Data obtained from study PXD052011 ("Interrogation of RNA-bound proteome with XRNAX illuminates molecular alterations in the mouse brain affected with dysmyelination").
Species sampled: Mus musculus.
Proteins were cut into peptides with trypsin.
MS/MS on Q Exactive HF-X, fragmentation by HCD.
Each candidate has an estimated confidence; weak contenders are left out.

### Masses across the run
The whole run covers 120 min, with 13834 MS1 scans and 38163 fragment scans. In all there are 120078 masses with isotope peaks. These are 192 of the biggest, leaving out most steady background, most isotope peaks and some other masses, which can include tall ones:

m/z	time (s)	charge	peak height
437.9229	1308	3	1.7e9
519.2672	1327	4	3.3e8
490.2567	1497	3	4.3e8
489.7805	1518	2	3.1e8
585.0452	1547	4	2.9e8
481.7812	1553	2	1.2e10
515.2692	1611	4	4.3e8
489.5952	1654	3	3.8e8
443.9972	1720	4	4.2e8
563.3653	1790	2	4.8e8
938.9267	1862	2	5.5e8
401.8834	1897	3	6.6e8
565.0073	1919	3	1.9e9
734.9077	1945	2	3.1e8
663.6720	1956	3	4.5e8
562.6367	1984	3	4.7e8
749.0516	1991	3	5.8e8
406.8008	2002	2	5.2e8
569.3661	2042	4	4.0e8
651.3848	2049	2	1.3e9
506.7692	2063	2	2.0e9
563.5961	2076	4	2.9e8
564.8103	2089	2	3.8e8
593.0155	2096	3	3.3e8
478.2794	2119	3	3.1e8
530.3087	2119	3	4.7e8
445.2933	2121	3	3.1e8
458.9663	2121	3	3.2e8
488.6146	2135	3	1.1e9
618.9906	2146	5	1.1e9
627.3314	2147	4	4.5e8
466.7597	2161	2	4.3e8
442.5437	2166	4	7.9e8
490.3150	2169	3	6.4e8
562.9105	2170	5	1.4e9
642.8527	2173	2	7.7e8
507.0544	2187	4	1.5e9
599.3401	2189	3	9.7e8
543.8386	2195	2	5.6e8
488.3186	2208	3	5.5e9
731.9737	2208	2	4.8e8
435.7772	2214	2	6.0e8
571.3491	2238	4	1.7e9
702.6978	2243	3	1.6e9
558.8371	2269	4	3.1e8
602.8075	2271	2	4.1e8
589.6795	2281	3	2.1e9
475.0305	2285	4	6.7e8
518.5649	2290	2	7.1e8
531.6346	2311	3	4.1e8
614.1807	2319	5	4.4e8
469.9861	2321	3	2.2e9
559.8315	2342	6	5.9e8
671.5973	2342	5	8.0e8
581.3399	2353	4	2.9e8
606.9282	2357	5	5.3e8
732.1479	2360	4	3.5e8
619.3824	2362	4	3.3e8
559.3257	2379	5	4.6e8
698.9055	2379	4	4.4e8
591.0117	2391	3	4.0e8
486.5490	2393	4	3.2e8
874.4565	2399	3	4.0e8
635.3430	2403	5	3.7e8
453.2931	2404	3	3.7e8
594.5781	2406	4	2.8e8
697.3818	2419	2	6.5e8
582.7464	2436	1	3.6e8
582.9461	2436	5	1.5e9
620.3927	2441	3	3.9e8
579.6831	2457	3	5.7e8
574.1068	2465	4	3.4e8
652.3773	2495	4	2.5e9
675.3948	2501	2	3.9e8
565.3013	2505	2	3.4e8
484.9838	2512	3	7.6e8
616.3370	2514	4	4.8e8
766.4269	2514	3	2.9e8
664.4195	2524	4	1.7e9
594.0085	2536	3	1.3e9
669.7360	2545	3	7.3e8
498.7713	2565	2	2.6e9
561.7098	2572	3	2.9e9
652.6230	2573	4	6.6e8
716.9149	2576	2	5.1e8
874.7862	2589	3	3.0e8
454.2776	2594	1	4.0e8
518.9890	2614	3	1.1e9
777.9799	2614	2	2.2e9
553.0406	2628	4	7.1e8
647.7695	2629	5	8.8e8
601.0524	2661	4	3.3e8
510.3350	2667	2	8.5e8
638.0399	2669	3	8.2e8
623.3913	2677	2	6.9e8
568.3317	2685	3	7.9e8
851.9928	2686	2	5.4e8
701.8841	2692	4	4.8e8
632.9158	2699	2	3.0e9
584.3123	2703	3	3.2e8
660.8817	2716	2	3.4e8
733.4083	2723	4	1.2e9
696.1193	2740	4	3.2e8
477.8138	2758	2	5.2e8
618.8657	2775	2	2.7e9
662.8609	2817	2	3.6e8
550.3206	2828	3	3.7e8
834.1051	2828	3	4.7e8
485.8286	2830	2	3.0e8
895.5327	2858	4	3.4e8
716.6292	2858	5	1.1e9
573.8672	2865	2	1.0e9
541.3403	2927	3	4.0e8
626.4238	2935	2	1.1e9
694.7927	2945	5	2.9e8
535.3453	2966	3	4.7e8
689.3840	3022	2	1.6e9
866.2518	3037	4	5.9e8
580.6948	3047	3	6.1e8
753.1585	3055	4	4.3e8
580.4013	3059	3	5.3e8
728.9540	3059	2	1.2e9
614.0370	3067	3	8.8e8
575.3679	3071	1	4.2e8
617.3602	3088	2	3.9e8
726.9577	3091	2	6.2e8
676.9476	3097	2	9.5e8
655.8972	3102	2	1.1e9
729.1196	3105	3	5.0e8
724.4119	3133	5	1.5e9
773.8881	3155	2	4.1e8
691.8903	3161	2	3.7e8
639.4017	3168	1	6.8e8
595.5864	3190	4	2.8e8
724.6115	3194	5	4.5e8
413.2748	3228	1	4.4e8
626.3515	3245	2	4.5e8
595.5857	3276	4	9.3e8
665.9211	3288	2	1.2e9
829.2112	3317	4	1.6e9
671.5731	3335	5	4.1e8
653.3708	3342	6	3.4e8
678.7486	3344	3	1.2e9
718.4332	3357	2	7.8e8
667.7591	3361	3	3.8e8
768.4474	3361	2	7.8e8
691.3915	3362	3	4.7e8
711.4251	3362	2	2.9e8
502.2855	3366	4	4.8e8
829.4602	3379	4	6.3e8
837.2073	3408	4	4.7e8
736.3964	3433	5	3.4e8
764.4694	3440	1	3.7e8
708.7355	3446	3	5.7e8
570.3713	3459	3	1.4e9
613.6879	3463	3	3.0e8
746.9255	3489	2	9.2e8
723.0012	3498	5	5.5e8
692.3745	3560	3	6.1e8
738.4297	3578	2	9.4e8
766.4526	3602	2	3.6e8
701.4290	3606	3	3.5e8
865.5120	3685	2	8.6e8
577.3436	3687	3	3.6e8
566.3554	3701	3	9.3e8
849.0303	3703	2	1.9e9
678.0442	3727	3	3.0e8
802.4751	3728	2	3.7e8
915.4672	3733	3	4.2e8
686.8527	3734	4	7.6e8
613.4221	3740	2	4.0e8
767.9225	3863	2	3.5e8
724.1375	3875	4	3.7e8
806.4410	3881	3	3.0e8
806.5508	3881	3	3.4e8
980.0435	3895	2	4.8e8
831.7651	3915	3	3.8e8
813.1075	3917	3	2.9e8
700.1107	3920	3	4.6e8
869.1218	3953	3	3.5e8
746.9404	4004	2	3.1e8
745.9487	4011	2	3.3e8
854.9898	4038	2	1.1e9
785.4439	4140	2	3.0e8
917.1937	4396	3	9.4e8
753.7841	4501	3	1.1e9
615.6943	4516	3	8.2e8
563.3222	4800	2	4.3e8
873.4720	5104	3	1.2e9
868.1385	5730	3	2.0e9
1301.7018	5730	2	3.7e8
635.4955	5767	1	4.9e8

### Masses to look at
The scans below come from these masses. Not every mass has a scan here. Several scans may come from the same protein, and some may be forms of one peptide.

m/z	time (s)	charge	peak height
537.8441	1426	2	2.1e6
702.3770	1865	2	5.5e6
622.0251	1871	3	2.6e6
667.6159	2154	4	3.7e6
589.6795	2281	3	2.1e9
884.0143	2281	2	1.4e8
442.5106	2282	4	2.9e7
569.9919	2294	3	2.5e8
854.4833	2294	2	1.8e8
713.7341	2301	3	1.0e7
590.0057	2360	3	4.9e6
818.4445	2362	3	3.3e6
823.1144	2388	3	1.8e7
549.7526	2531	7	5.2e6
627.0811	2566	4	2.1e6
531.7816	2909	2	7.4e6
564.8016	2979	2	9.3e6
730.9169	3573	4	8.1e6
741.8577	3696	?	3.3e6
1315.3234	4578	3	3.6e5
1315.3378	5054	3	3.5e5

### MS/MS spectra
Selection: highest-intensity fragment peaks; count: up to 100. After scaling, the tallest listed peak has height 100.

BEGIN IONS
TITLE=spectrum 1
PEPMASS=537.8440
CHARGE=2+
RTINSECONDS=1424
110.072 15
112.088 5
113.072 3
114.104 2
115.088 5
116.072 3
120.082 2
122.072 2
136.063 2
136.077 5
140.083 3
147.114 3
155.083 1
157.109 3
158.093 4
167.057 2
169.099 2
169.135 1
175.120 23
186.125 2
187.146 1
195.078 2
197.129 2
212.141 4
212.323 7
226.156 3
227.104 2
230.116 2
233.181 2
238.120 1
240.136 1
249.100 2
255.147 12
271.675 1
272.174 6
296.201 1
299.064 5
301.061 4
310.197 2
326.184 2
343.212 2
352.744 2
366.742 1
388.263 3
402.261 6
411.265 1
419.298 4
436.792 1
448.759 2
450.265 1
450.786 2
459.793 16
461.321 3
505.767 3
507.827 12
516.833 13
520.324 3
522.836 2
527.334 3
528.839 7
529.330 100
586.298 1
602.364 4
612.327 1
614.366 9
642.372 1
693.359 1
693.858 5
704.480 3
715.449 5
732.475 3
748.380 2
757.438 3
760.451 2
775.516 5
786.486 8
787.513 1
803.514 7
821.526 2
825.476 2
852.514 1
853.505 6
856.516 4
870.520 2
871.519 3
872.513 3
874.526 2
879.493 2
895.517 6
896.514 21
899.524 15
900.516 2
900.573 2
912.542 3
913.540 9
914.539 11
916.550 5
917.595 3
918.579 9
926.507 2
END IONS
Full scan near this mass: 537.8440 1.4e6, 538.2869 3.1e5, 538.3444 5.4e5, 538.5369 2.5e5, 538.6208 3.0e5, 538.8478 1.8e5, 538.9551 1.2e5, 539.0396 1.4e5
Suggested sequence: [TMTpro]-RSALAPR 85%
From: Neurofilament medium polypeptide (Nefm, P08553)
Peaks accounted for: 112.088 Imm-R-NH3, 157.109 y(1)-H2O, 158.093 y(1)-NH3, 169.099 internal-AP, 175.120 y(1), 255.147 y(2)-NH3, 272.174 y(2), 326.184 y(3)-NH3, 343.212 y(3), 366.742 b(4)(2+), 402.261 b(5)(2+), 450.786 b(6)(2+), 461.321 b(1), 527.334 y(5), 528.839 prec-H2O(2+), 529.330 prec-NH3(2+), 602.364 b(3)-NH3, 614.366 y(6), 704.480 a(4), 715.449 b(4)-NH3, 732.475 b(4), 775.516 a(5), 786.486 b(5)-NH3, 803.514 b(5), 900.573 b(6)

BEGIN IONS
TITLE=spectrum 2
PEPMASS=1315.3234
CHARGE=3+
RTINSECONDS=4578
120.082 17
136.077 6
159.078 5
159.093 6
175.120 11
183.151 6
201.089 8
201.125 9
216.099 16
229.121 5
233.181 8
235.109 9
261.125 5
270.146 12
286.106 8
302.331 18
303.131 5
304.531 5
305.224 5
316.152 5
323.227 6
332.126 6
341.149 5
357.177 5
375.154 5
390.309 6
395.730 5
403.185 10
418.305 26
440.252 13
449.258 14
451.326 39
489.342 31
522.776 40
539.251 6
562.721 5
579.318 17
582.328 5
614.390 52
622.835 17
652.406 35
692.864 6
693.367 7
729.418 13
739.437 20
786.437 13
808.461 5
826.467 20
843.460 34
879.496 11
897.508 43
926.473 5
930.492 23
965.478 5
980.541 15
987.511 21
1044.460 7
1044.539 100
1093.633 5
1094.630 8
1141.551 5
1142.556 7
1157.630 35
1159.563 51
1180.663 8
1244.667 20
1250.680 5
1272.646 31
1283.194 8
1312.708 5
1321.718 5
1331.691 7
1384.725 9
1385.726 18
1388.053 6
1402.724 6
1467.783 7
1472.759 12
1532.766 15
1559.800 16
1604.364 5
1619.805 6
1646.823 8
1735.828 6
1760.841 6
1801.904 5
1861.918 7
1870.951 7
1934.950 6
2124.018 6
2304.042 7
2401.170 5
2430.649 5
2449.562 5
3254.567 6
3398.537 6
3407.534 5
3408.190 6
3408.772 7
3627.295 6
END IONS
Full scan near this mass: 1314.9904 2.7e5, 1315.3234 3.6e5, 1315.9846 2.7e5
Suggested sequence: [TMTpro]-LAYSSAM[Oxidation]LSSAESSLDFSQSSSLLN[Deamidated]GGSGGDYK[TMTpro] with an M+2 precursor 90%
From: Neurofilament medium polypeptide (Nefm, P08553)
Peaks accounted for: 120.082 Imm-F, 136.077 Imm-Y, 159.078 internal-SA, 201.089 internal-AE, 201.125 internal-LS, 216.099 internal-SQ, 229.121 internal-LD, 235.109 internal-AY, 303.131 internal-SQS, 316.152 internal-SLD, 375.154 internal-SSAE, 390.309 a(1), 403.185 internal-SSLD, 418.305 b(1), 451.326 y(1), 489.342 b(2), 522.776 y(8)(2+), 614.390 y(2), 652.406 b(3), 693.367 y(11)(2+), 729.418 y(3), 739.437 b(4), 786.437 y(4), 808.461 b(5)-H2O, 826.467 b(5), 843.460 y(5), 879.496 b(6)-H2O, 897.508 b(6), 930.492 y(6), 980.541 b(7)-CH4SO, 987.511 y(7), 1044.539 b(7), 1093.633 b(8)-CH4SO, 1094.630 b(8)-CH4SO 13C, 1141.551 y(9)-H2O, 1142.556 y(9)-NH3, 1157.630 b(8), 1159.563 y(9), 1180.663 b(9)-CH4SO, 1244.667 b(9), 1272.646 y(10), 1331.691 b(10), 1384.725 b(11)-H2O, 1385.726 y(11), 1402.724 b(11), 1467.783 b(12)-CH4SO, 1472.759 y(12), 1559.800 y(13), 1646.823 y(14), 1861.918 y(16), 2124.018 y(18)

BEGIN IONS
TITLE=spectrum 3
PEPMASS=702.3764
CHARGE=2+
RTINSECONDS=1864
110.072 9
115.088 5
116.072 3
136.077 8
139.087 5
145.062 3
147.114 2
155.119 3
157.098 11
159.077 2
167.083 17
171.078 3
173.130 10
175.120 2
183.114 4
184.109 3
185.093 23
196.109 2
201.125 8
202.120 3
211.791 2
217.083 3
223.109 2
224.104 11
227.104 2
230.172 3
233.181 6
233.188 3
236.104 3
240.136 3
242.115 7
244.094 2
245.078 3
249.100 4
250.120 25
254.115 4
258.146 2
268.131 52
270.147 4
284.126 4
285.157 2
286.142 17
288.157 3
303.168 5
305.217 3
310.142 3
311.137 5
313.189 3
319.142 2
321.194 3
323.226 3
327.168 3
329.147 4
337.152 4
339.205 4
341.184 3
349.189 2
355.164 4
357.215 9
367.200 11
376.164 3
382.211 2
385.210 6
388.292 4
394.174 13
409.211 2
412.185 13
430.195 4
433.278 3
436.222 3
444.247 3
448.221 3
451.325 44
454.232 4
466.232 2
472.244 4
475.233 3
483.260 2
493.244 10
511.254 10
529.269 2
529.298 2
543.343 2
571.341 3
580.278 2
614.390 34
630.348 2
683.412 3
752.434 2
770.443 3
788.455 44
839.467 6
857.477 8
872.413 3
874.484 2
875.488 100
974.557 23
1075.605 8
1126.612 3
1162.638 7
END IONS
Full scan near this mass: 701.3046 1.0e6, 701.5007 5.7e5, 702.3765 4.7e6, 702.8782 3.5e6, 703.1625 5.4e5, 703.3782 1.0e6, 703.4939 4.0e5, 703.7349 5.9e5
Suggested sequence: GSPSTVSSSYK[TMTpro] 99%
From: Neurofilament medium polypeptide (Nefm, P08553)
Peaks accounted for: 136.077 Imm-Y, 145.062 b(2), 157.098 internal-SP-CO, 167.083 internal-SP-H2O, 173.130 internal-TV-CO, 183.114 internal-TV-H2O, 185.093 internal-SP, 201.125 internal-TV, 224.104 b(3)-H2O, 242.115 b(3), 268.131 internal-PST-H2O, 270.147 internal-STV-H2O, 286.142 internal-PST, 288.157 internal-STV, 305.217 whole tag, 311.137 b(4)-H2O, 329.147 b(4), 385.210 internal-PSTV, 412.185 b(5)-H2O, 430.195 b(5), 451.325 y(1), 472.244 internal-PSTVS, 511.254 b(6)-H2O, 529.269 b(6), 529.298 y(7)-H2O(2+), 614.390 y(2), 630.348 y(9)(2+), 683.412 y(3)-H2O, 770.443 y(4)-H2O, 788.455 y(4), 857.477 y(5)-H2O, 875.488 y(5), 974.557 y(6), 1075.605 y(7), 1162.638 y(8)

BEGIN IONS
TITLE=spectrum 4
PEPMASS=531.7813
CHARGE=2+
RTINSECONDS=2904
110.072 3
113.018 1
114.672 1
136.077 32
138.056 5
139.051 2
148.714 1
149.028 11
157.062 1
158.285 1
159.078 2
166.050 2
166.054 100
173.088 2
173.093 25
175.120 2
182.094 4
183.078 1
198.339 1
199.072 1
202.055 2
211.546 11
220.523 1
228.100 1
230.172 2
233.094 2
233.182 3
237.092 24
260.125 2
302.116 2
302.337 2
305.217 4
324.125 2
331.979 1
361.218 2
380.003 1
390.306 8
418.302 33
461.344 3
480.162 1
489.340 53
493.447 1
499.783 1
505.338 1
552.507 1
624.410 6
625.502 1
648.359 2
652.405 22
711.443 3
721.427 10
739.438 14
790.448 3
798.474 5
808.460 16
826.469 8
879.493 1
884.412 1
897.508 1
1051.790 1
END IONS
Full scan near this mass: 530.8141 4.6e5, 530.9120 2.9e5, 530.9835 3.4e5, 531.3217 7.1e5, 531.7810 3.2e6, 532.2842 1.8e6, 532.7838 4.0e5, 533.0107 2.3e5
Suggested sequence: [TMTpro]-LAYSSAM[Oxidation] 99%
From: Neurofilament medium polypeptide (Nefm, P08553)
Peaks accounted for: 136.077 Imm-Y, 159.078 internal-SA, 166.054 y(1), 173.093 y(2)-CH4SO, 237.092 y(2), 260.125 y(3)-CH4SO, 305.217 whole tag, 324.125 y(3), 390.306 a(1), 418.302 b(1), 461.344 a(2), 489.340 b(2), 499.783 prec-CH4SO(2+), 624.410 a(3), 652.405 b(3), 711.443 a(4), 721.427 b(4)-H2O, 739.438 b(4), 798.474 a(5), 808.460 b(5)-H2O, 826.469 b(5), 879.493 b(6)-H2O, 897.508 b(6)

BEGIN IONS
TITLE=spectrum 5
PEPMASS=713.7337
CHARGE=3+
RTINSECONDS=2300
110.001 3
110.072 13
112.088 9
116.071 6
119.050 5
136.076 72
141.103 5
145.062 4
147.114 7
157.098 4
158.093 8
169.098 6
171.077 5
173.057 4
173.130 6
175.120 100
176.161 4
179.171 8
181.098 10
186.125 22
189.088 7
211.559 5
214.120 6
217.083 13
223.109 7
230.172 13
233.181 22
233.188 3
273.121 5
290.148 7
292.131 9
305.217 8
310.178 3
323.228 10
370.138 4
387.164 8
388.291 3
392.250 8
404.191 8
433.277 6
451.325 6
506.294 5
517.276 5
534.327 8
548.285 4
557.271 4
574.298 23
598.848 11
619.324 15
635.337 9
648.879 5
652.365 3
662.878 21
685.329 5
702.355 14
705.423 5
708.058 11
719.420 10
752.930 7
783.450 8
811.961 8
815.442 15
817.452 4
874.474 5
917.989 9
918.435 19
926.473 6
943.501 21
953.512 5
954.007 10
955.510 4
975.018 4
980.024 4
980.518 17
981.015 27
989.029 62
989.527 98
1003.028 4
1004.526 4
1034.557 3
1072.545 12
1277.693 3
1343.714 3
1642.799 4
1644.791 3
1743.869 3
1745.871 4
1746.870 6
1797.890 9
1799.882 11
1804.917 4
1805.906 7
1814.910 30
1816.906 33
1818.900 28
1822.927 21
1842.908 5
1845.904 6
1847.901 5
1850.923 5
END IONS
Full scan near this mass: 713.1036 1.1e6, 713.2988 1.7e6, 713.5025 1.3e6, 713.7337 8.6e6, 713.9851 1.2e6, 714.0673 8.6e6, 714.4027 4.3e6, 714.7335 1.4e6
Suggested sequence: [TMTpro]-SNEK[TMTpro]EQLQGLNDR 99%
From: Neurofilament medium polypeptide (Nefm, P08553)
Peaks accounted for: 112.088 Imm-R-NH3, 158.093 y(1)-NH3, 175.120 y(1), 273.121 y(2)-NH3, 290.148 y(2), 305.217 whole tag, 387.164 y(3)-NH3, 392.250 b(1), 404.191 y(3), 506.294 b(2), 517.276 y(4), 534.327 b(4)(2+), 557.271 y(5)-NH3, 574.298 y(5), 598.848 b(5)(2+), 635.337 b(3), 662.878 b(6)(2+), 685.329 y(6)-NH3, 702.355 y(6), 708.058 prec-NH3(3+), 719.420 b(7)(2+), 752.930 y(10)(2+), 783.450 b(8)(2+), 811.961 b(9)(2+), 815.442 y(7), 817.452 y(11)(2+), 874.474 y(12)(2+), 926.473 y(8)-NH3, 943.501 y(8), 1072.545 y(9)

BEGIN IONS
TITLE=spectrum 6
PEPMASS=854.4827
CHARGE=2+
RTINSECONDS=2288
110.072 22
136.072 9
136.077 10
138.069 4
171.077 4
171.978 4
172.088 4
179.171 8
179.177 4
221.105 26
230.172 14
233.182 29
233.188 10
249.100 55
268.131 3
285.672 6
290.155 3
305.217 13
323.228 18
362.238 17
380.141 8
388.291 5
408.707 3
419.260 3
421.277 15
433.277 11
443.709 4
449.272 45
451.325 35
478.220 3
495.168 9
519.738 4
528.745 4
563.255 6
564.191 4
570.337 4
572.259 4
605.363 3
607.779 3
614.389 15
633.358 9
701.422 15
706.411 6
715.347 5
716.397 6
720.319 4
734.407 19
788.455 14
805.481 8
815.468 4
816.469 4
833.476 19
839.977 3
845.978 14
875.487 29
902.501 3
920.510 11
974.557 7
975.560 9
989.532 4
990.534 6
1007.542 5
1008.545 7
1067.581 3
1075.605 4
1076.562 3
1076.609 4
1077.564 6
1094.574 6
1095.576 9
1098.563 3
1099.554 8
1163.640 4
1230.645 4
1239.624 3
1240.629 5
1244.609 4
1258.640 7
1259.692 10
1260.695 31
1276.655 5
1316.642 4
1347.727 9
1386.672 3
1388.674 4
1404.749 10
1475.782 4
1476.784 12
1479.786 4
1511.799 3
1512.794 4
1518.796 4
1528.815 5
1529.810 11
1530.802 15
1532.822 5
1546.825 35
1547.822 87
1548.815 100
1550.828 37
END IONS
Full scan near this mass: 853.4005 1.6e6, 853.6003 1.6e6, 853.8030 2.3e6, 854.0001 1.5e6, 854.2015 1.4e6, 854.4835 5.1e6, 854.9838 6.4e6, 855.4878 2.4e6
Compared with scan 3, this peptide measures about 304.21 Da heavier. Recurring here: that scan's y(1), y(2), y(4), y(5), y(6) and y(7). Shifted by that mass: that scan's b(2) to 449.272, b(4) to 633.358, b(5) to 734.407, b(6) to 833.476.
Suggested sequence: [TMTpro]-GSPSTVSSSYK[TMTpro] 99%
From: Neurofilament medium polypeptide (Nefm, P08553)
Peaks accounted for: 136.077 Imm-Y, 305.217 whole tag, 362.238 b(1), 421.277 a(2), 449.272 b(2), 451.325 y(1), 605.363 a(4), 614.389 y(2), 633.358 b(4), 701.422 y(3), 706.411 a(5), 716.397 b(5)-H2O, 734.407 b(5), 788.455 y(4), 805.481 a(6), 815.468 b(6)-H2O, 833.476 b(6), 875.487 y(5), 902.501 b(7)-H2O, 920.510 b(7), 974.557 y(6), 989.532 b(8)-H2O, 1007.542 b(8), 1008.545 b(8) 13C, 1075.605 y(7), 1076.562 b(9)-H2O, 1076.609 y(7) 13C, 1094.574 b(9), 1239.624 b(10)-H2O, 1259.692 y(9)

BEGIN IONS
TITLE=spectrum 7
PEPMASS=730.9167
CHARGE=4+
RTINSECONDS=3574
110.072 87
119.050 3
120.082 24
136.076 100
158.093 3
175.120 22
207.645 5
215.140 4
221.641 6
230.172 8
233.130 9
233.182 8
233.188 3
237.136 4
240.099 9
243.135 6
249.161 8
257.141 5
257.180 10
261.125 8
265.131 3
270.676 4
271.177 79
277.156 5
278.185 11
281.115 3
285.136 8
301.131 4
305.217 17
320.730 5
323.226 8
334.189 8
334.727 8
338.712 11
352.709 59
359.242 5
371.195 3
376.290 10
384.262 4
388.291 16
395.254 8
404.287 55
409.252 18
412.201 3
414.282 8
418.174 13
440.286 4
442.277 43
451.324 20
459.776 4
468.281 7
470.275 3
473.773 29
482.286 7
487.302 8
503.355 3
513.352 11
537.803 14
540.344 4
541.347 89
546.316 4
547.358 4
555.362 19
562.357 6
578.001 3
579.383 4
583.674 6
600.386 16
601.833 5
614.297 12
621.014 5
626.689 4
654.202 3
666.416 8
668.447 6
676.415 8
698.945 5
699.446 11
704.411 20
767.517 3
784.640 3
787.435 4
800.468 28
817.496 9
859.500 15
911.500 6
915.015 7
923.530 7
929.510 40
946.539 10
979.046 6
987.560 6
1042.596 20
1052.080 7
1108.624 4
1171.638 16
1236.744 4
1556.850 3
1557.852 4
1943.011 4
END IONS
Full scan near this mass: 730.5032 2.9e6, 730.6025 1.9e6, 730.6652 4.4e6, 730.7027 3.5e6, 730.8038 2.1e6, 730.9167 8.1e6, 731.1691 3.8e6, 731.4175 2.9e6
Suggested sequence: [TMTpro]-VHYLEQQNK[TMTpro]EIEAEIQALR with an M+1 precursor 99%
From: Neurofilament medium polypeptide (Nefm, P08553)
Peaks accounted for: 110.072 Imm-H, 136.076 Imm-Y, 158.093 y(1)-NH3, 175.120 y(1), 215.140 internal-LE-CO, 243.135 internal-LE, 249.161 internal-YL-CO, 271.177 b(2)(2+), 277.156 internal-YL, 301.131 internal-HY, 305.217 whole tag, 352.709 b(3)(2+), 359.242 y(3), 371.195 internal-LEQ, 376.290 a(1), 404.287 b(1), 409.252 b(4)(2+), 470.275 y(4)-NH3, 473.773 b(5)(2+), 487.302 y(4), 513.352 a(2), 537.803 b(6)(2+), 541.347 b(2), 547.358 internal-NK[TMTpro], 562.357 internal-K[TMTpro]E, 583.674 b(9)(3+), 600.386 y(5), 601.833 b(7)(2+), 626.689 b(10)(3+), 676.415 a(3), 704.411 b(3), 800.468 y(7), 817.496 b(4), 859.500 y(12)(2+), 911.500 y(8)-H2O, 915.015 y(13)-NH3(2+), 923.530 y(13)(2+), 929.510 y(8), 946.539 b(5), 979.046 y(14)-NH3(2+), 987.560 y(14)(2+), 1042.596 y(9), 1052.080 y(15)(2+), 1108.624 y(16)(2+), 1171.638 y(10)

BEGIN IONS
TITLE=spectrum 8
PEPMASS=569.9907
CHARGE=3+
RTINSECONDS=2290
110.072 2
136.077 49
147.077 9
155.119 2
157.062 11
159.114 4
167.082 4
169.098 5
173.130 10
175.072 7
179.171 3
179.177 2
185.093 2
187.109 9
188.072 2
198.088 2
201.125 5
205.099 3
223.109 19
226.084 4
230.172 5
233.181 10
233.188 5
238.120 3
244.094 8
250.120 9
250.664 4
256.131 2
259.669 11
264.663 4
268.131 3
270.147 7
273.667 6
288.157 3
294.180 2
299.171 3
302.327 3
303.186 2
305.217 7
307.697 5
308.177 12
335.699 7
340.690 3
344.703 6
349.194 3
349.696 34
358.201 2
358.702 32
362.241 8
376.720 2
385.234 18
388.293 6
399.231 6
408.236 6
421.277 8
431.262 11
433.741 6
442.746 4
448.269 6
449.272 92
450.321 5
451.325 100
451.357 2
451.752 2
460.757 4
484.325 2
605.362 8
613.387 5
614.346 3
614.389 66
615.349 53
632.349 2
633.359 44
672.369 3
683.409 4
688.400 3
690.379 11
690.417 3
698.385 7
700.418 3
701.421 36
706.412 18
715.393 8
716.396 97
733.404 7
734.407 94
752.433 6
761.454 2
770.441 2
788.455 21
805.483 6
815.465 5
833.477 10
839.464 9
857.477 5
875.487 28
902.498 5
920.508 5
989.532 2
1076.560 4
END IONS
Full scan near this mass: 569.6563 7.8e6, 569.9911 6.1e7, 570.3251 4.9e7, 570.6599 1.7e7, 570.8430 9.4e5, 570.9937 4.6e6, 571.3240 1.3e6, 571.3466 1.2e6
Same neutral mass as scan 6, at another charge and at about the same time. Shared peaks include that scan's b(5), b(6), b(7), y(1), y(2), y(3), y(4) and y(5).
Suggested sequence: [TMTpro]-GSPSTVSSSYK[TMTpro] 99%
From: Neurofilament medium polypeptide (Nefm, P08553)
Peaks accounted for: 136.077 Imm-Y, 147.077 internal-SS-CO, 157.062 internal-SS-H2O, 159.114 internal-VS-CO, 167.082 internal-SP-H2O, 169.098 internal-VS-H2O, 173.130 internal-TV-CO, 175.072 internal-SS, 185.093 internal-SP, 187.109 internal-VS, 201.125 internal-TV, 270.147 internal-STV-H2O, 288.157 internal-STV, 305.217 whole tag, 307.697 y(2)(2+), 362.241 b(1), 421.277 a(2), 431.262 b(2)-H2O, 449.272 b(2), 451.325 y(1), 605.362 a(4), 614.389 y(2), 615.349 b(4)-H2O, 633.359 b(4), 683.409 y(3)-H2O, 701.421 y(3), 706.412 a(5), 716.396 b(5)-H2O, 734.407 b(5), 770.441 y(4)-H2O, 788.455 y(4), 805.483 a(6), 815.465 b(6)-H2O, 833.477 b(6), 857.477 y(5)-H2O, 875.487 y(5), 902.498 b(7)-H2O, 920.508 b(7), 989.532 b(8)-H2O, 1076.560 b(9)-H2O

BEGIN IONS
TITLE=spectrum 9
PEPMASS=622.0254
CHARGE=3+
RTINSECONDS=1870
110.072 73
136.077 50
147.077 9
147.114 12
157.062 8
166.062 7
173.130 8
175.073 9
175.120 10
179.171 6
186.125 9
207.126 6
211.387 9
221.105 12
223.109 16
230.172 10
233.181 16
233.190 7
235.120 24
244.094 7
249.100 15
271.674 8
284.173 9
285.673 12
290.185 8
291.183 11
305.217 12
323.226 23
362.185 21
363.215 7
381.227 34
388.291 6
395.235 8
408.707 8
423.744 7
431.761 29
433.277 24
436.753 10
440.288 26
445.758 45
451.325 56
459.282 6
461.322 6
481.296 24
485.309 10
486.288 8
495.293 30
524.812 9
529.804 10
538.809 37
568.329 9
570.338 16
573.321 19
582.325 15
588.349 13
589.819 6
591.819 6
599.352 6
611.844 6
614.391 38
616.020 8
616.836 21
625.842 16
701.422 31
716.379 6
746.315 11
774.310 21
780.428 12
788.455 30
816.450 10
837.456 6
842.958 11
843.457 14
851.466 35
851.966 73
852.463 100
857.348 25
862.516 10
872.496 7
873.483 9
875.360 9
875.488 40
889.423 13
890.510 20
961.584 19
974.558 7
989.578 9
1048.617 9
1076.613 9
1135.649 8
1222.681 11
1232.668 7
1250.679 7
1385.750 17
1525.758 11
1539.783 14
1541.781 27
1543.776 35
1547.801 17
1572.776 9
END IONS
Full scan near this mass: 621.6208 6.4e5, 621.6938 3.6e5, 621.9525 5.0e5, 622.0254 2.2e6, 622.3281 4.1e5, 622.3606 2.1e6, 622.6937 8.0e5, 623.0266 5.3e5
Relative to scan 6, this peptide measures about 156.10 Da heavier. Recurring here: scan 6's y(1), y(2), y(3), y(4), y(5) and y(6). Shifted by that mass: scan 6's b(5) to 890.510 (b(6) here), b(6) to 989.578 (b(7) here), b(7) to 1076.613 (b(8) here), b(9) to 1250.679 (b(10) here).
Suggested sequence: [TMTpro]-RGSPSTVSSSYK[TMTpro] 99%
From: Neurofilament medium polypeptide (Nefm, P08553)
Peaks accounted for: 136.077 Imm-Y, 305.217 whole tag, 395.235 b(5)(2+), 436.753 b(6)-H2O(2+), 445.758 b(6)(2+), 451.325 y(1), 461.322 b(1), 486.288 b(7)-H2O(2+), 495.293 b(7)(2+), 529.804 b(8)-H2O(2+), 538.809 b(8)(2+), 573.321 b(9)-H2O(2+), 582.325 b(9)(2+), 588.349 b(3)-NH3, 614.391 y(2), 616.020 prec-H2O(3+), 616.836 b(10)-H2O(2+), 625.842 b(10)(2+), 701.422 y(3), 788.455 y(4), 862.516 a(6), 872.496 b(6)-H2O, 873.483 b(6)-NH3, 875.488 y(5), 890.510 b(6), 961.584 a(7), 974.558 y(6), 989.578 b(7), 1048.617 a(8), 1076.613 b(8), 1222.681 a(10), 1232.668 b(10)-H2O, 1250.679 b(10)

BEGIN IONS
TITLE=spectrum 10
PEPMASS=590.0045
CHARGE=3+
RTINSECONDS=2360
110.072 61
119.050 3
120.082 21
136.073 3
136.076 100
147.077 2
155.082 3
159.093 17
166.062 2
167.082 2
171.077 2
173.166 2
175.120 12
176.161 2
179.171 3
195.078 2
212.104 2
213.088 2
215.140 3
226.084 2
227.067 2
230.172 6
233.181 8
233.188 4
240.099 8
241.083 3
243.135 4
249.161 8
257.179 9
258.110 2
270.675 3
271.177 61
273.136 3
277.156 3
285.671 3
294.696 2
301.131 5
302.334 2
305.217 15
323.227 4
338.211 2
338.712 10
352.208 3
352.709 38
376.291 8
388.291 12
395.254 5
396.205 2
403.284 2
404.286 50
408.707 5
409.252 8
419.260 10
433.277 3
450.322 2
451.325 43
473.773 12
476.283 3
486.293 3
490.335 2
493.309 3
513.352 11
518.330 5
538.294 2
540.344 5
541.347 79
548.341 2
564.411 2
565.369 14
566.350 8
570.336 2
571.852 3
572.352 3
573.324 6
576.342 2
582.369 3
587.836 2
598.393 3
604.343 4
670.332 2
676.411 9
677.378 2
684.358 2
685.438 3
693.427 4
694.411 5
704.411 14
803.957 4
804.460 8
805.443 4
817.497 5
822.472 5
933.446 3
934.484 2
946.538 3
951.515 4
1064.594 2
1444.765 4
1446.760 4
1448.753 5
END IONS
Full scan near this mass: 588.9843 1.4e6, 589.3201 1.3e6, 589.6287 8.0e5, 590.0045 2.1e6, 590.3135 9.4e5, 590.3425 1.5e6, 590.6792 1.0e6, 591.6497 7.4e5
Suggested sequence: [TMTpro]-VHYLEQQ[Deamidated]NK[TMTpro] 50%; alternatively [TMTpro]-VHYLEQQN[Deamidated]K[TMTpro] 25%; alternatively [TMTpro]-VHYLEQ[Deamidated]QNK[TMTpro] 20%
From: Neurofilament medium polypeptide (Nefm, P08553)
Peaks accounted for (first sequence): 110.072 Imm-H, 136.076 Imm-Y, 215.140 internal-LE-CO, 240.099 internal-EQ-H2O, 243.135 internal-LE, 249.161 internal-YL-CO, 258.110 internal-EQ, 271.177 b(2)(2+), 273.136 internal-HY-CO, 277.156 internal-YL, 301.131 internal-HY, 305.217 whole tag, 352.709 b(3)(2+), 376.291 a(1), 404.286 b(1), 409.252 b(4)(2+), 451.325 y(1), 473.773 b(5)(2+), 513.352 a(2), 541.347 b(2), 548.341 y(2)-NH3, 565.369 y(2), 676.411 a(3), 677.378 y(3)-NH3, 694.411 y(3), 704.411 b(3), 804.460 y(4)-H2O, 805.443 y(4)-NH3, 817.497 b(4), 822.472 y(4), 934.484 y(5)-NH3, 946.538 b(5), 951.515 y(5), 1064.594 y(6)

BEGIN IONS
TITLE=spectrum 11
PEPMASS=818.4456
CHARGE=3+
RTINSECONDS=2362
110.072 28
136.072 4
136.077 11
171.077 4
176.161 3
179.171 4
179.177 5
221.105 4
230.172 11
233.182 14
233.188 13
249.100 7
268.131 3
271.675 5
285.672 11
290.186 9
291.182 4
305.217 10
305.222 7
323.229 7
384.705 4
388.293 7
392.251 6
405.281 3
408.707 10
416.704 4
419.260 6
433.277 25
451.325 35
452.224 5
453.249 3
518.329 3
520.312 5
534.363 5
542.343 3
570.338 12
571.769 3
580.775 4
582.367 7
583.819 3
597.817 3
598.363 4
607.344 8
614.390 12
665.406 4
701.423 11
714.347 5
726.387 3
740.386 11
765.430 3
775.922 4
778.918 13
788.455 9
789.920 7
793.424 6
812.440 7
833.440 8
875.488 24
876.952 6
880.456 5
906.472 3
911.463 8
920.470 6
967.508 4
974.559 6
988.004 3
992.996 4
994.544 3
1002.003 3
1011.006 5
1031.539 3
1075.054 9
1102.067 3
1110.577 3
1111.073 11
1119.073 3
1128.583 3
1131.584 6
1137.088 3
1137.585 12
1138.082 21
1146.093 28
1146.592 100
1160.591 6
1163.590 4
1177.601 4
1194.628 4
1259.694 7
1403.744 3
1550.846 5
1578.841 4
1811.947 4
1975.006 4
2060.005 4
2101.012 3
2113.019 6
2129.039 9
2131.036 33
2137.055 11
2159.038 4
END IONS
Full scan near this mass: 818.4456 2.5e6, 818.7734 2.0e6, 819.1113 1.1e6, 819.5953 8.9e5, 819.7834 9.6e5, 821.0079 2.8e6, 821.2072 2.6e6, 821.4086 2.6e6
Against scan 9, the neutral mass is about 589.26 Da heavier. Shared peaks include scan 9's y(1), y(2), y(3), y(4), y(5) and y(6). Moved by the same mass, divided by the ion's charge: scan 9's b(6)(2+) to 740.386 (b(11)(2+) here), b(7) to 1578.841 (b(12) here), b(7)(2+) to 789.920 (b(12)(2+) here), b(8)(2+) to 833.440 (b(13)(2+) here), b(9)(2+) to 876.952 (b(14)(2+) here).
Suggested sequence: [TMTpro]-SQSWSR[Methyl]GSPSTVSSSYK[TMTpro] 90%
From: Neurofilament medium polypeptide (Nefm, P08553)
Peaks accounted for: 136.077 Imm-Y, 305.217 whole tag, 392.251 b(1), 451.325 y(1), 520.312 b(2), 597.817 b(8)(2+), 607.344 b(3), 614.390 y(2), 701.423 y(3), 740.386 b(11)(2+), 765.430 a(4), 778.918 y(12)-NH3(2+), 788.455 y(4), 789.920 b(12)(2+), 793.424 b(4), 812.440 prec-H2O(3+), 833.440 b(13)(2+), 875.488 y(5), 876.952 b(14)(2+), 880.456 b(5), 911.463 b(15)-H2O(2+), 920.470 b(15)(2+), 967.508 y(15)(2+), 974.559 y(6), 992.996 b(16)-H2O(2+), 1002.003 b(16)(2+), 1031.539 y(16)(2+), 1177.601 b(8)-NH3, 1194.628 b(8), 1259.694 y(9), 1403.744 y(11), 1550.846 a(12), 1578.841 b(12)

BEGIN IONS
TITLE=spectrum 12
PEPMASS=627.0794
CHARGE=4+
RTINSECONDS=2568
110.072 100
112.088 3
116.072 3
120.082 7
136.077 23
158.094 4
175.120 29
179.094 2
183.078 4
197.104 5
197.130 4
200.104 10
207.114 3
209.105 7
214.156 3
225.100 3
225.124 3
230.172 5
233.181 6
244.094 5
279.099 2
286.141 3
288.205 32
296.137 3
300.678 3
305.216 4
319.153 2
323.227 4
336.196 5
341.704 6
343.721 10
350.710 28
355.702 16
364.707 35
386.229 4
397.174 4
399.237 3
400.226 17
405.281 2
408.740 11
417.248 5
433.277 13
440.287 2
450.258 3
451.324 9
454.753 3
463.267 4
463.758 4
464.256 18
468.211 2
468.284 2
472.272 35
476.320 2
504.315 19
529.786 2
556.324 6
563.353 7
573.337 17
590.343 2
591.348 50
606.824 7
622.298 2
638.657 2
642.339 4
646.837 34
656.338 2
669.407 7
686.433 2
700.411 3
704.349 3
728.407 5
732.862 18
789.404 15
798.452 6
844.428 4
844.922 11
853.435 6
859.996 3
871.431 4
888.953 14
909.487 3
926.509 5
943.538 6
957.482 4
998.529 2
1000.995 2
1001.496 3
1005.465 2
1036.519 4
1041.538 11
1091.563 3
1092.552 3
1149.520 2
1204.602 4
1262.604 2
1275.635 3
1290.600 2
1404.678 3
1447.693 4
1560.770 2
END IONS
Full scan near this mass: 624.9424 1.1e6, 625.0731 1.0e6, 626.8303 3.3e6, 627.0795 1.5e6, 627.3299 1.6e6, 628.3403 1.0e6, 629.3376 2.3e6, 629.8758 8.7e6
Suggested sequence: [TMTpro]-QASHAQLGDAYDQEIRELR with an M+1 precursor 99%
From: Neurofilament medium polypeptide (Nefm, P08553)
Peaks accounted for: 110.072 Imm-H, 112.088 Imm-R-NH3, 136.077 Imm-Y, 158.094 y(1)-NH3, 175.120 y(1), 197.104 internal-SH-CO, 200.104 internal-AQ, 209.105 internal-HA, 225.100 internal-SH, 244.094 internal-DQ, 279.099 internal-YD, 286.141 internal-LGD, 288.205 y(2), 296.137 internal-ASH, 305.216 whole tag, 343.721 y(5)(2+), 355.702 b(4)-H2O(2+), 364.707 b(4)(2+), 399.237 y(3)-H2O, 400.226 b(5)(2+), 405.281 a(1), 417.248 y(3), 433.277 b(1), 463.267 y(7)-H2O(2+), 463.758 y(7)-NH3(2+), 464.256 b(6)(2+), 472.272 y(7)(2+), 476.320 a(2), 504.315 b(2), 529.786 y(8)(2+), 556.324 y(4)-NH3, 563.353 a(3), 573.337 b(3)-H2O, 591.348 b(3), 606.824 b(9)(2+), 638.657 y(16)(3+), 642.339 b(10)(2+), 646.837 y(10)(2+), 669.407 y(5)-NH3, 686.433 y(5), 700.411 a(4), 704.349 y(11)(2+), 728.407 b(4), 732.862 y(12)(2+), 789.404 y(13)(2+), 798.452 y(6)-NH3, 844.428 y(14)-H2O(2+), 844.922 y(14)-NH3(2+), 853.435 y(14)(2+), 888.953 y(15)(2+), 909.487 b(6)-H2O, 926.509 y(7)-NH3, 943.538 y(7), 957.482 y(16)(2+), 1000.995 y(17)(2+), 1001.496 y(17)(2+) 13C, 1036.519 y(18)(2+), 1041.538 y(8)-NH3, 1204.602 y(9)-NH3, 1275.635 y(10)-NH3, 1447.693 y(12)-NH3, 1560.770 y(13)-NH3

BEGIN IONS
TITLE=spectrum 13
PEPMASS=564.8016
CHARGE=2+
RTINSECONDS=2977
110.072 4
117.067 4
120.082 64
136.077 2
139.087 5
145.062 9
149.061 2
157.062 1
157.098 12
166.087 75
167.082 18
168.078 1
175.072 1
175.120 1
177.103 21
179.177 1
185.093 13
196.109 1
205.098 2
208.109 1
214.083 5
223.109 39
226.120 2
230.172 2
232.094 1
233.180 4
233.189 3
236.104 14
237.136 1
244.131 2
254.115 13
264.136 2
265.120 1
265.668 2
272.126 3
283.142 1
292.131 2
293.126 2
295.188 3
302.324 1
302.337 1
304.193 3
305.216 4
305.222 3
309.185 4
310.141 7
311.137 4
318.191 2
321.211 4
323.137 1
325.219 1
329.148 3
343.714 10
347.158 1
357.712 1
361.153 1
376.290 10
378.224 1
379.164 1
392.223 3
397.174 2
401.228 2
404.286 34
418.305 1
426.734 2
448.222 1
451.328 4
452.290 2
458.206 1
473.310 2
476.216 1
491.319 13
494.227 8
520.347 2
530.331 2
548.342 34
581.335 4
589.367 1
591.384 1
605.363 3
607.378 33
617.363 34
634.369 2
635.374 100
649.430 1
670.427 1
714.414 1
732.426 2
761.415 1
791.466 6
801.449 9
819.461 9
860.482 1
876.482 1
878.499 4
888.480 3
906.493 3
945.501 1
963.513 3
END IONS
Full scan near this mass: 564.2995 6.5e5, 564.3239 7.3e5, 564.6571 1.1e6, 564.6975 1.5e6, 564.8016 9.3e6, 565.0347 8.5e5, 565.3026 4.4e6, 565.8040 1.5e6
Suggested sequence: [TMTpro]-VSGSPSSGF 99%
From: Neurofilament medium polypeptide (Nefm, P08553)
Peaks accounted for: 117.067 internal-SG-CO, 120.082 Imm-F, 145.062 internal-SG, 157.062 internal-SS-H2O, 157.098 internal-SP-CO, 166.087 y(1), 167.082 internal-SP-H2O, 175.072 internal-SS, 185.093 internal-SP, 205.098 y(2)-H2O, 214.083 internal-SGS-H2O, 223.109 y(2), 232.094 internal-SGS, 254.115 internal-SPS-H2O, 272.126 internal-SPS, 292.131 y(3)-H2O, 305.216 whole tag, 310.141 y(3), 329.148 internal-SGSP, 376.290 a(1), 379.164 y(4)-H2O, 397.174 y(4), 404.286 b(1), 473.310 b(2)-H2O, 476.216 y(5)-H2O, 491.319 b(2), 494.227 y(5), 520.347 a(3), 530.331 b(3)-H2O, 548.342 b(3), 607.378 a(4), 617.363 b(4)-H2O, 635.374 b(4), 714.414 b(5)-H2O, 732.426 b(5), 791.466 a(6), 801.449 b(6)-H2O, 819.461 b(6), 878.499 a(7), 888.480 b(7)-H2O, 906.493 b(7), 945.501 b(8)-H2O, 963.513 b(8)

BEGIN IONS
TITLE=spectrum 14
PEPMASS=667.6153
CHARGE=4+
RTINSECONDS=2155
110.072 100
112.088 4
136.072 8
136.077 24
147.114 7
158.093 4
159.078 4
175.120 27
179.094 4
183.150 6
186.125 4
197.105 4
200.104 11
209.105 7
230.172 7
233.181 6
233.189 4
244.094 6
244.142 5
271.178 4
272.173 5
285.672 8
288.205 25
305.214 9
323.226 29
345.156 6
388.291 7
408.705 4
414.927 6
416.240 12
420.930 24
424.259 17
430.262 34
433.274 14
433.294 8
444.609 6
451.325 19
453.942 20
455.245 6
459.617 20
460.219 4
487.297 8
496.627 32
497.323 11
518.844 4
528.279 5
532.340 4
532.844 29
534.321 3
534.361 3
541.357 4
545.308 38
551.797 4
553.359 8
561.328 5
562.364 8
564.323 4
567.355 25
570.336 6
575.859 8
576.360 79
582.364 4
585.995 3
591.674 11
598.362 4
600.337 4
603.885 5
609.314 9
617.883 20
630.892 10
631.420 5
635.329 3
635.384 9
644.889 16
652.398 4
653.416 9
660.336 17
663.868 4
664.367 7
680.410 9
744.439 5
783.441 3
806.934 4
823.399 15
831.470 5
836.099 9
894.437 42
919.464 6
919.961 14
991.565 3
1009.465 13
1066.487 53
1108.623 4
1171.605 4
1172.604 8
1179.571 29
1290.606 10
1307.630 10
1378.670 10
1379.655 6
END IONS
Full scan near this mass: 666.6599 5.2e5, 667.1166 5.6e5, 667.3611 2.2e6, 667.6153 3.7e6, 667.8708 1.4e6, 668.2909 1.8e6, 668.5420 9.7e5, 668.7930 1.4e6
Suggested sequence: [TMTpro]-QK[TMTpro]QASHAQLGDAYDQEIR with an M+1 precursor 99%
From: Neurofilament medium polypeptide (Nefm, P08553)
Peaks accounted for: 110.072 Imm-H, 112.088 Imm-R-NH3, 136.077 Imm-Y, 158.093 y(1)-NH3, 159.078 internal-AS, 175.120 y(1), 200.104 internal-QA, 209.105 internal-HA, 244.094 internal-DQ, 271.178 y(2)-NH3, 288.205 y(2), 305.214 whole tag, 430.262 b(6)(3+), 433.274 b(1), 433.294 b(2)(2+), 453.942 b(7)(3+), 496.627 b(8)(3+), 497.323 b(3)(2+), 528.279 y(4)-NH3, 532.844 b(4)(2+), 534.321 b(9)(3+), 545.308 y(4), 567.355 b(5)-H2O(2+), 576.360 b(5)(2+), 591.674 b(11)(3+), 644.889 b(6)(2+), 660.336 y(5), 680.410 b(7)(2+), 744.439 b(8)(2+), 823.399 y(6), 894.437 y(7), 1009.465 y(8), 1066.487 y(9), 1179.571 y(10), 1290.606 y(11)-NH3, 1307.630 y(11), 1378.670 y(12)

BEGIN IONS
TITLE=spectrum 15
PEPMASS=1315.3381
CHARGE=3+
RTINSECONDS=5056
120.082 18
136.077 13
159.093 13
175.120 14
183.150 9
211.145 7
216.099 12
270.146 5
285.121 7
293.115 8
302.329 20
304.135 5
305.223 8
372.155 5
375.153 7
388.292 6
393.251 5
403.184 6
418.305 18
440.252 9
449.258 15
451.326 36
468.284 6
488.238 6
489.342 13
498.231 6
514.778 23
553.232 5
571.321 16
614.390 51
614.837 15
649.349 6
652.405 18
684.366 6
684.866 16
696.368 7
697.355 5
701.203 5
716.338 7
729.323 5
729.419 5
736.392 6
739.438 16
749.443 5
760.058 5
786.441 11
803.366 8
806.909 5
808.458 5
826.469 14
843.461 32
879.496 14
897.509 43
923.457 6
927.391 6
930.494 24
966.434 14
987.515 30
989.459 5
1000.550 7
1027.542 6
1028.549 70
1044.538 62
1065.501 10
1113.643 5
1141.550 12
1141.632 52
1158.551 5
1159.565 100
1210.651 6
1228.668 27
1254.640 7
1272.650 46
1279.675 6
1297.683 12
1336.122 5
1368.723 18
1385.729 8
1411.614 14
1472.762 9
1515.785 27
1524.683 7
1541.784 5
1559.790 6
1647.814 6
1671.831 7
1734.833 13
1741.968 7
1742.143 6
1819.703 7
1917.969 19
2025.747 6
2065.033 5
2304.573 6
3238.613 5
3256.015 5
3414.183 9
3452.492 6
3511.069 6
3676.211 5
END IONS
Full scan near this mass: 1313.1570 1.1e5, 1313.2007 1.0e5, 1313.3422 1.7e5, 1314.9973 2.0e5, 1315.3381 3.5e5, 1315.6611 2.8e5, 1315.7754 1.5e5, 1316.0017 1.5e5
Suggested sequence: [TMTpro]-LAYSSAM[Oxidation]LSSAESSLDFSQSSSLLN[Deamidated]GGSGGDYK[TMTpro] with an M+2 precursor 90%
From: Neurofilament medium polypeptide (Nefm, P08553)
Peaks accounted for: 120.082 Imm-F, 136.077 Imm-Y, 216.099 internal-SQ, 375.153 internal-SSAE, 403.184 internal-SSLD, 418.305 b(1), 451.326 y(1), 489.342 b(2), 614.390 y(2), 652.405 b(3), 684.366 y(11)-H2O(2+), 684.866 y(11)-NH3(2+), 729.419 y(3), 739.438 b(4), 786.441 y(4), 808.458 b(5)-H2O, 826.469 b(5), 843.461 y(5), 879.496 b(6)-H2O, 897.509 b(6), 930.494 y(6), 987.515 y(7), 1044.538 b(7), 1141.550 y(9)-H2O, 1159.565 y(9), 1254.640 y(10)-H2O, 1272.650 y(10), 1368.723 y(11)-NH3, 1385.729 y(11), 1472.762 y(12), 1541.784 y(13)-H2O, 1559.790 y(13)

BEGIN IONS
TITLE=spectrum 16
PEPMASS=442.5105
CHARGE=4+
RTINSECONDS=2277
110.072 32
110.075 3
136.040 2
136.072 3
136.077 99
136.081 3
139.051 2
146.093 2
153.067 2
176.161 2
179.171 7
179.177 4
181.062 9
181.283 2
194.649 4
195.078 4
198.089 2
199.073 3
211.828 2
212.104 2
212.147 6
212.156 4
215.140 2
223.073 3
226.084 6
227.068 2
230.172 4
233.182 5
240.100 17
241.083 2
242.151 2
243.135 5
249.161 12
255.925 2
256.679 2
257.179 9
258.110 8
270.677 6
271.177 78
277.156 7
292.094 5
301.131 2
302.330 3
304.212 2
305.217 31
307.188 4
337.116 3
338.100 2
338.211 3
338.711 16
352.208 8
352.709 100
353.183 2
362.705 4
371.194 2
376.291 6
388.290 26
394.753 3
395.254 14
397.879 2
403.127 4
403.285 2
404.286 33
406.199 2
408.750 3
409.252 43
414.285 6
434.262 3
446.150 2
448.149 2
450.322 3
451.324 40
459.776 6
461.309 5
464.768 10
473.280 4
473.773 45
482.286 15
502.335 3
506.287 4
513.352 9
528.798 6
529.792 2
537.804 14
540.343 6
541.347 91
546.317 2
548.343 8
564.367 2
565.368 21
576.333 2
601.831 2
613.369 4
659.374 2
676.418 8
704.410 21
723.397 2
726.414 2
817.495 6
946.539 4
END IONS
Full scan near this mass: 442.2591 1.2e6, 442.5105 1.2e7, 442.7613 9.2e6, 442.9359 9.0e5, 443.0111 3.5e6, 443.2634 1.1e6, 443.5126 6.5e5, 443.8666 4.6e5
Suggested sequence: [TMTpro]-VHYLEQQNK[TMTpro] 99%
From: Neurofilament medium polypeptide (Nefm, P08553)
Peaks accounted for: 110.072 Imm-H, 136.077 Imm-Y, 215.140 internal-LE-CO, 240.100 internal-EQ-H2O, 243.135 internal-LE, 249.161 internal-YL-CO, 258.110 internal-EQ, 271.177 b(2)(2+), 277.156 internal-YL, 301.131 internal-HY, 305.217 whole tag, 352.709 b(3)(2+), 353.183 internal-LEQ-H2O, 371.194 internal-LEQ, 376.291 a(1), 404.286 b(1), 406.199 internal-YLE, 409.252 b(4)(2+), 451.324 y(1), 464.768 b(5)-H2O(2+), 473.773 b(5)(2+), 513.352 a(2), 528.798 b(6)-H2O(2+), 537.804 b(6)(2+), 541.347 b(2), 548.343 y(2)-NH3, 565.368 y(2), 601.831 b(7)(2+), 676.418 a(3), 704.410 b(3), 817.495 b(4), 946.539 b(5)

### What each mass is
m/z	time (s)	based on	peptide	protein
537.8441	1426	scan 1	[TMTpro]-RSALAPR	Nefm
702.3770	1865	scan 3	GSPSTVSSSYK[TMTpro]	Nefm
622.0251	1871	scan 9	[TMTpro]-RGSPSTVSSSYK[TMTpro]	Nefm
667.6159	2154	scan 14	[TMTpro]-QK[TMTpro]QASHAQLGDAYDQEIR with an M+1 precursor	Nefm
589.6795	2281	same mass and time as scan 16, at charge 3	[TMTpro]-VHYLEQQNK[TMTpro]	Nefm
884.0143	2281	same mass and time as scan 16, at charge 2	[TMTpro]-VHYLEQQNK[TMTpro]	Nefm
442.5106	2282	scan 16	[TMTpro]-VHYLEQQNK[TMTpro]	Nefm
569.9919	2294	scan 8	[TMTpro]-GSPSTVSSSYK[TMTpro]	Nefm
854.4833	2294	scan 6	[TMTpro]-GSPSTVSSSYK[TMTpro]	Nefm
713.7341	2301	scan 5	[TMTpro]-SNEK[TMTpro]EQLQGLNDR	Nefm
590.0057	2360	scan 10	[TMTpro]-VHYLEQQ[Deamidated]NK[TMTpro] (site uncertain)	Nefm
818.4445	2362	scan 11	[TMTpro]-SQSWSR[Methyl]GSPSTVSSSYK[TMTpro]	Nefm
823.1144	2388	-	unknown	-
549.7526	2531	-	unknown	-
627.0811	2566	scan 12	[TMTpro]-QASHAQLGDAYDQEIRELR with an M+1 precursor	Nefm
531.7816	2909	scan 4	[TMTpro]-LAYSSAM[Oxidation]	Nefm
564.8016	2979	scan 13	[TMTpro]-VSGSPSSGF	Nefm
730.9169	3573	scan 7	[TMTpro]-VHYLEQQNK[TMTpro]EIEAEIQALR with an M+1 precursor	Nefm
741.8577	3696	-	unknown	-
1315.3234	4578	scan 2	[TMTpro]-LAYSSAM[Oxidation]LSSAESSLDFSQSSSLLN[Deamidated]GGSGGDYK[TMTpro] with an M+2 precursor	Nefm
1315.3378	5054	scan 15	[TMTpro]-LAYSSAM[Oxidation]LSSAESSLDFSQSSSLLN[Deamidated]GGSGGDYK[TMTpro] with an M+2 precursor	Nefm

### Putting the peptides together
- Scans 1, 2, 3, 4, 5, 6, 7, 8, 9, 10, 11, 12, 13, 14, 15 and 16: 12 peptides of Neurofilament medium polypeptide (Nefm, P08553). These scans cover residues 27-35, 37-93, 97-109 and 117-156 of its 848 residues.